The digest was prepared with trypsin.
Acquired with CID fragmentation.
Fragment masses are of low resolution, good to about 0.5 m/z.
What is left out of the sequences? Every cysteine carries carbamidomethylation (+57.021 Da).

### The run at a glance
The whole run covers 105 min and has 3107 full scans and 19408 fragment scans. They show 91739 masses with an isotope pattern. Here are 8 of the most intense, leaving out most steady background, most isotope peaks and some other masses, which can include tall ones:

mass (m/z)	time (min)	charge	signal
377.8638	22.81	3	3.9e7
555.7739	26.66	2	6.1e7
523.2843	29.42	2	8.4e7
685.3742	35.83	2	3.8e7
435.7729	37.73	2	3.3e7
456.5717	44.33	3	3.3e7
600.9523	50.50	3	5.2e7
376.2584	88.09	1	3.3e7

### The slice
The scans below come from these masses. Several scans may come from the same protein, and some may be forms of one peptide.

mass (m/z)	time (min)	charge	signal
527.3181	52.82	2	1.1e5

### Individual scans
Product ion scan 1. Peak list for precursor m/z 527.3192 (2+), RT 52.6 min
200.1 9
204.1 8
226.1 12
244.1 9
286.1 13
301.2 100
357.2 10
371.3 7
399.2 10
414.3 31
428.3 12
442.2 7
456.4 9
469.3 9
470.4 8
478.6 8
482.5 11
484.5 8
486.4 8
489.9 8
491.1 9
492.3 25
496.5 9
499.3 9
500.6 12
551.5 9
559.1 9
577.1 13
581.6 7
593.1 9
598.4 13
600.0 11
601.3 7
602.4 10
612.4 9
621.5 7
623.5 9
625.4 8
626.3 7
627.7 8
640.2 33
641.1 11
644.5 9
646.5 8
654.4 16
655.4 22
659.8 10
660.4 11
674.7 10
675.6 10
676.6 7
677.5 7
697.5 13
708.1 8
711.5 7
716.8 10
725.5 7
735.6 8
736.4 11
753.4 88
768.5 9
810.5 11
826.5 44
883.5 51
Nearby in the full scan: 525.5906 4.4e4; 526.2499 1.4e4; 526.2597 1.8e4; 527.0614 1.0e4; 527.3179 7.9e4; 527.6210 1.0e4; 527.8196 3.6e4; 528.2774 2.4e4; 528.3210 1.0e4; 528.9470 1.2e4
Leading candidate: VQEVLQLPK
Certainty: 55%
Lower-ranked matches: something unlisted (45%)
Explained peaks:
200.1 9 a2
204.1 8 ?
226.1 12 ?
244.1 9 y2
286.1 13 ?
301.2 100 ?
357.2 10 y3 or b3
371.3 7 ?
399.2 10 ?
414.3 31 ?
428.3 12 a4
442.2 7 ?
456.4 9 ?
469.3 9 ?
470.4 8 ?
478.6 8 ?
482.5 11 ?
484.5 8 ?
486.4 8 ?
489.9 8 ?
491.1 9 ?
492.3 25 ?
496.5 9 ?
499.3 9 ?
500.6 12 ?
551.5 9 ?
559.1 9 ?
577.1 13 ?
581.6 7 ?
593.1 9 ?
598.4 13 y5
600.0 11 ?
601.3 7 ?
602.4 10 ?
612.4 9 ?
621.5 7 ?
623.5 9 ?
625.4 8 ?
626.3 7 ?
627.7 8 ?
640.2 33 ?
641.1 11 ?
644.5 9 ?
646.5 8 ?
654.4 16 ?
655.4 22 ?
659.8 10 ?
660.4 11 ?
674.7 10 ?
675.6 10 ?
676.6 7 ?
677.5 7 ?
697.5 13 y6
708.1 8 ?
711.5 7 ?
716.8 10 ?
725.5 7 ?
735.6 8 ?
736.4 11 ?
753.4 88 ?
768.5 9 ?
810.5 11 b7
826.5 44 y7
883.5 51 ?

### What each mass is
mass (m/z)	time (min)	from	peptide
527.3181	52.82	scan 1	VQEVLQLPK (uncertain)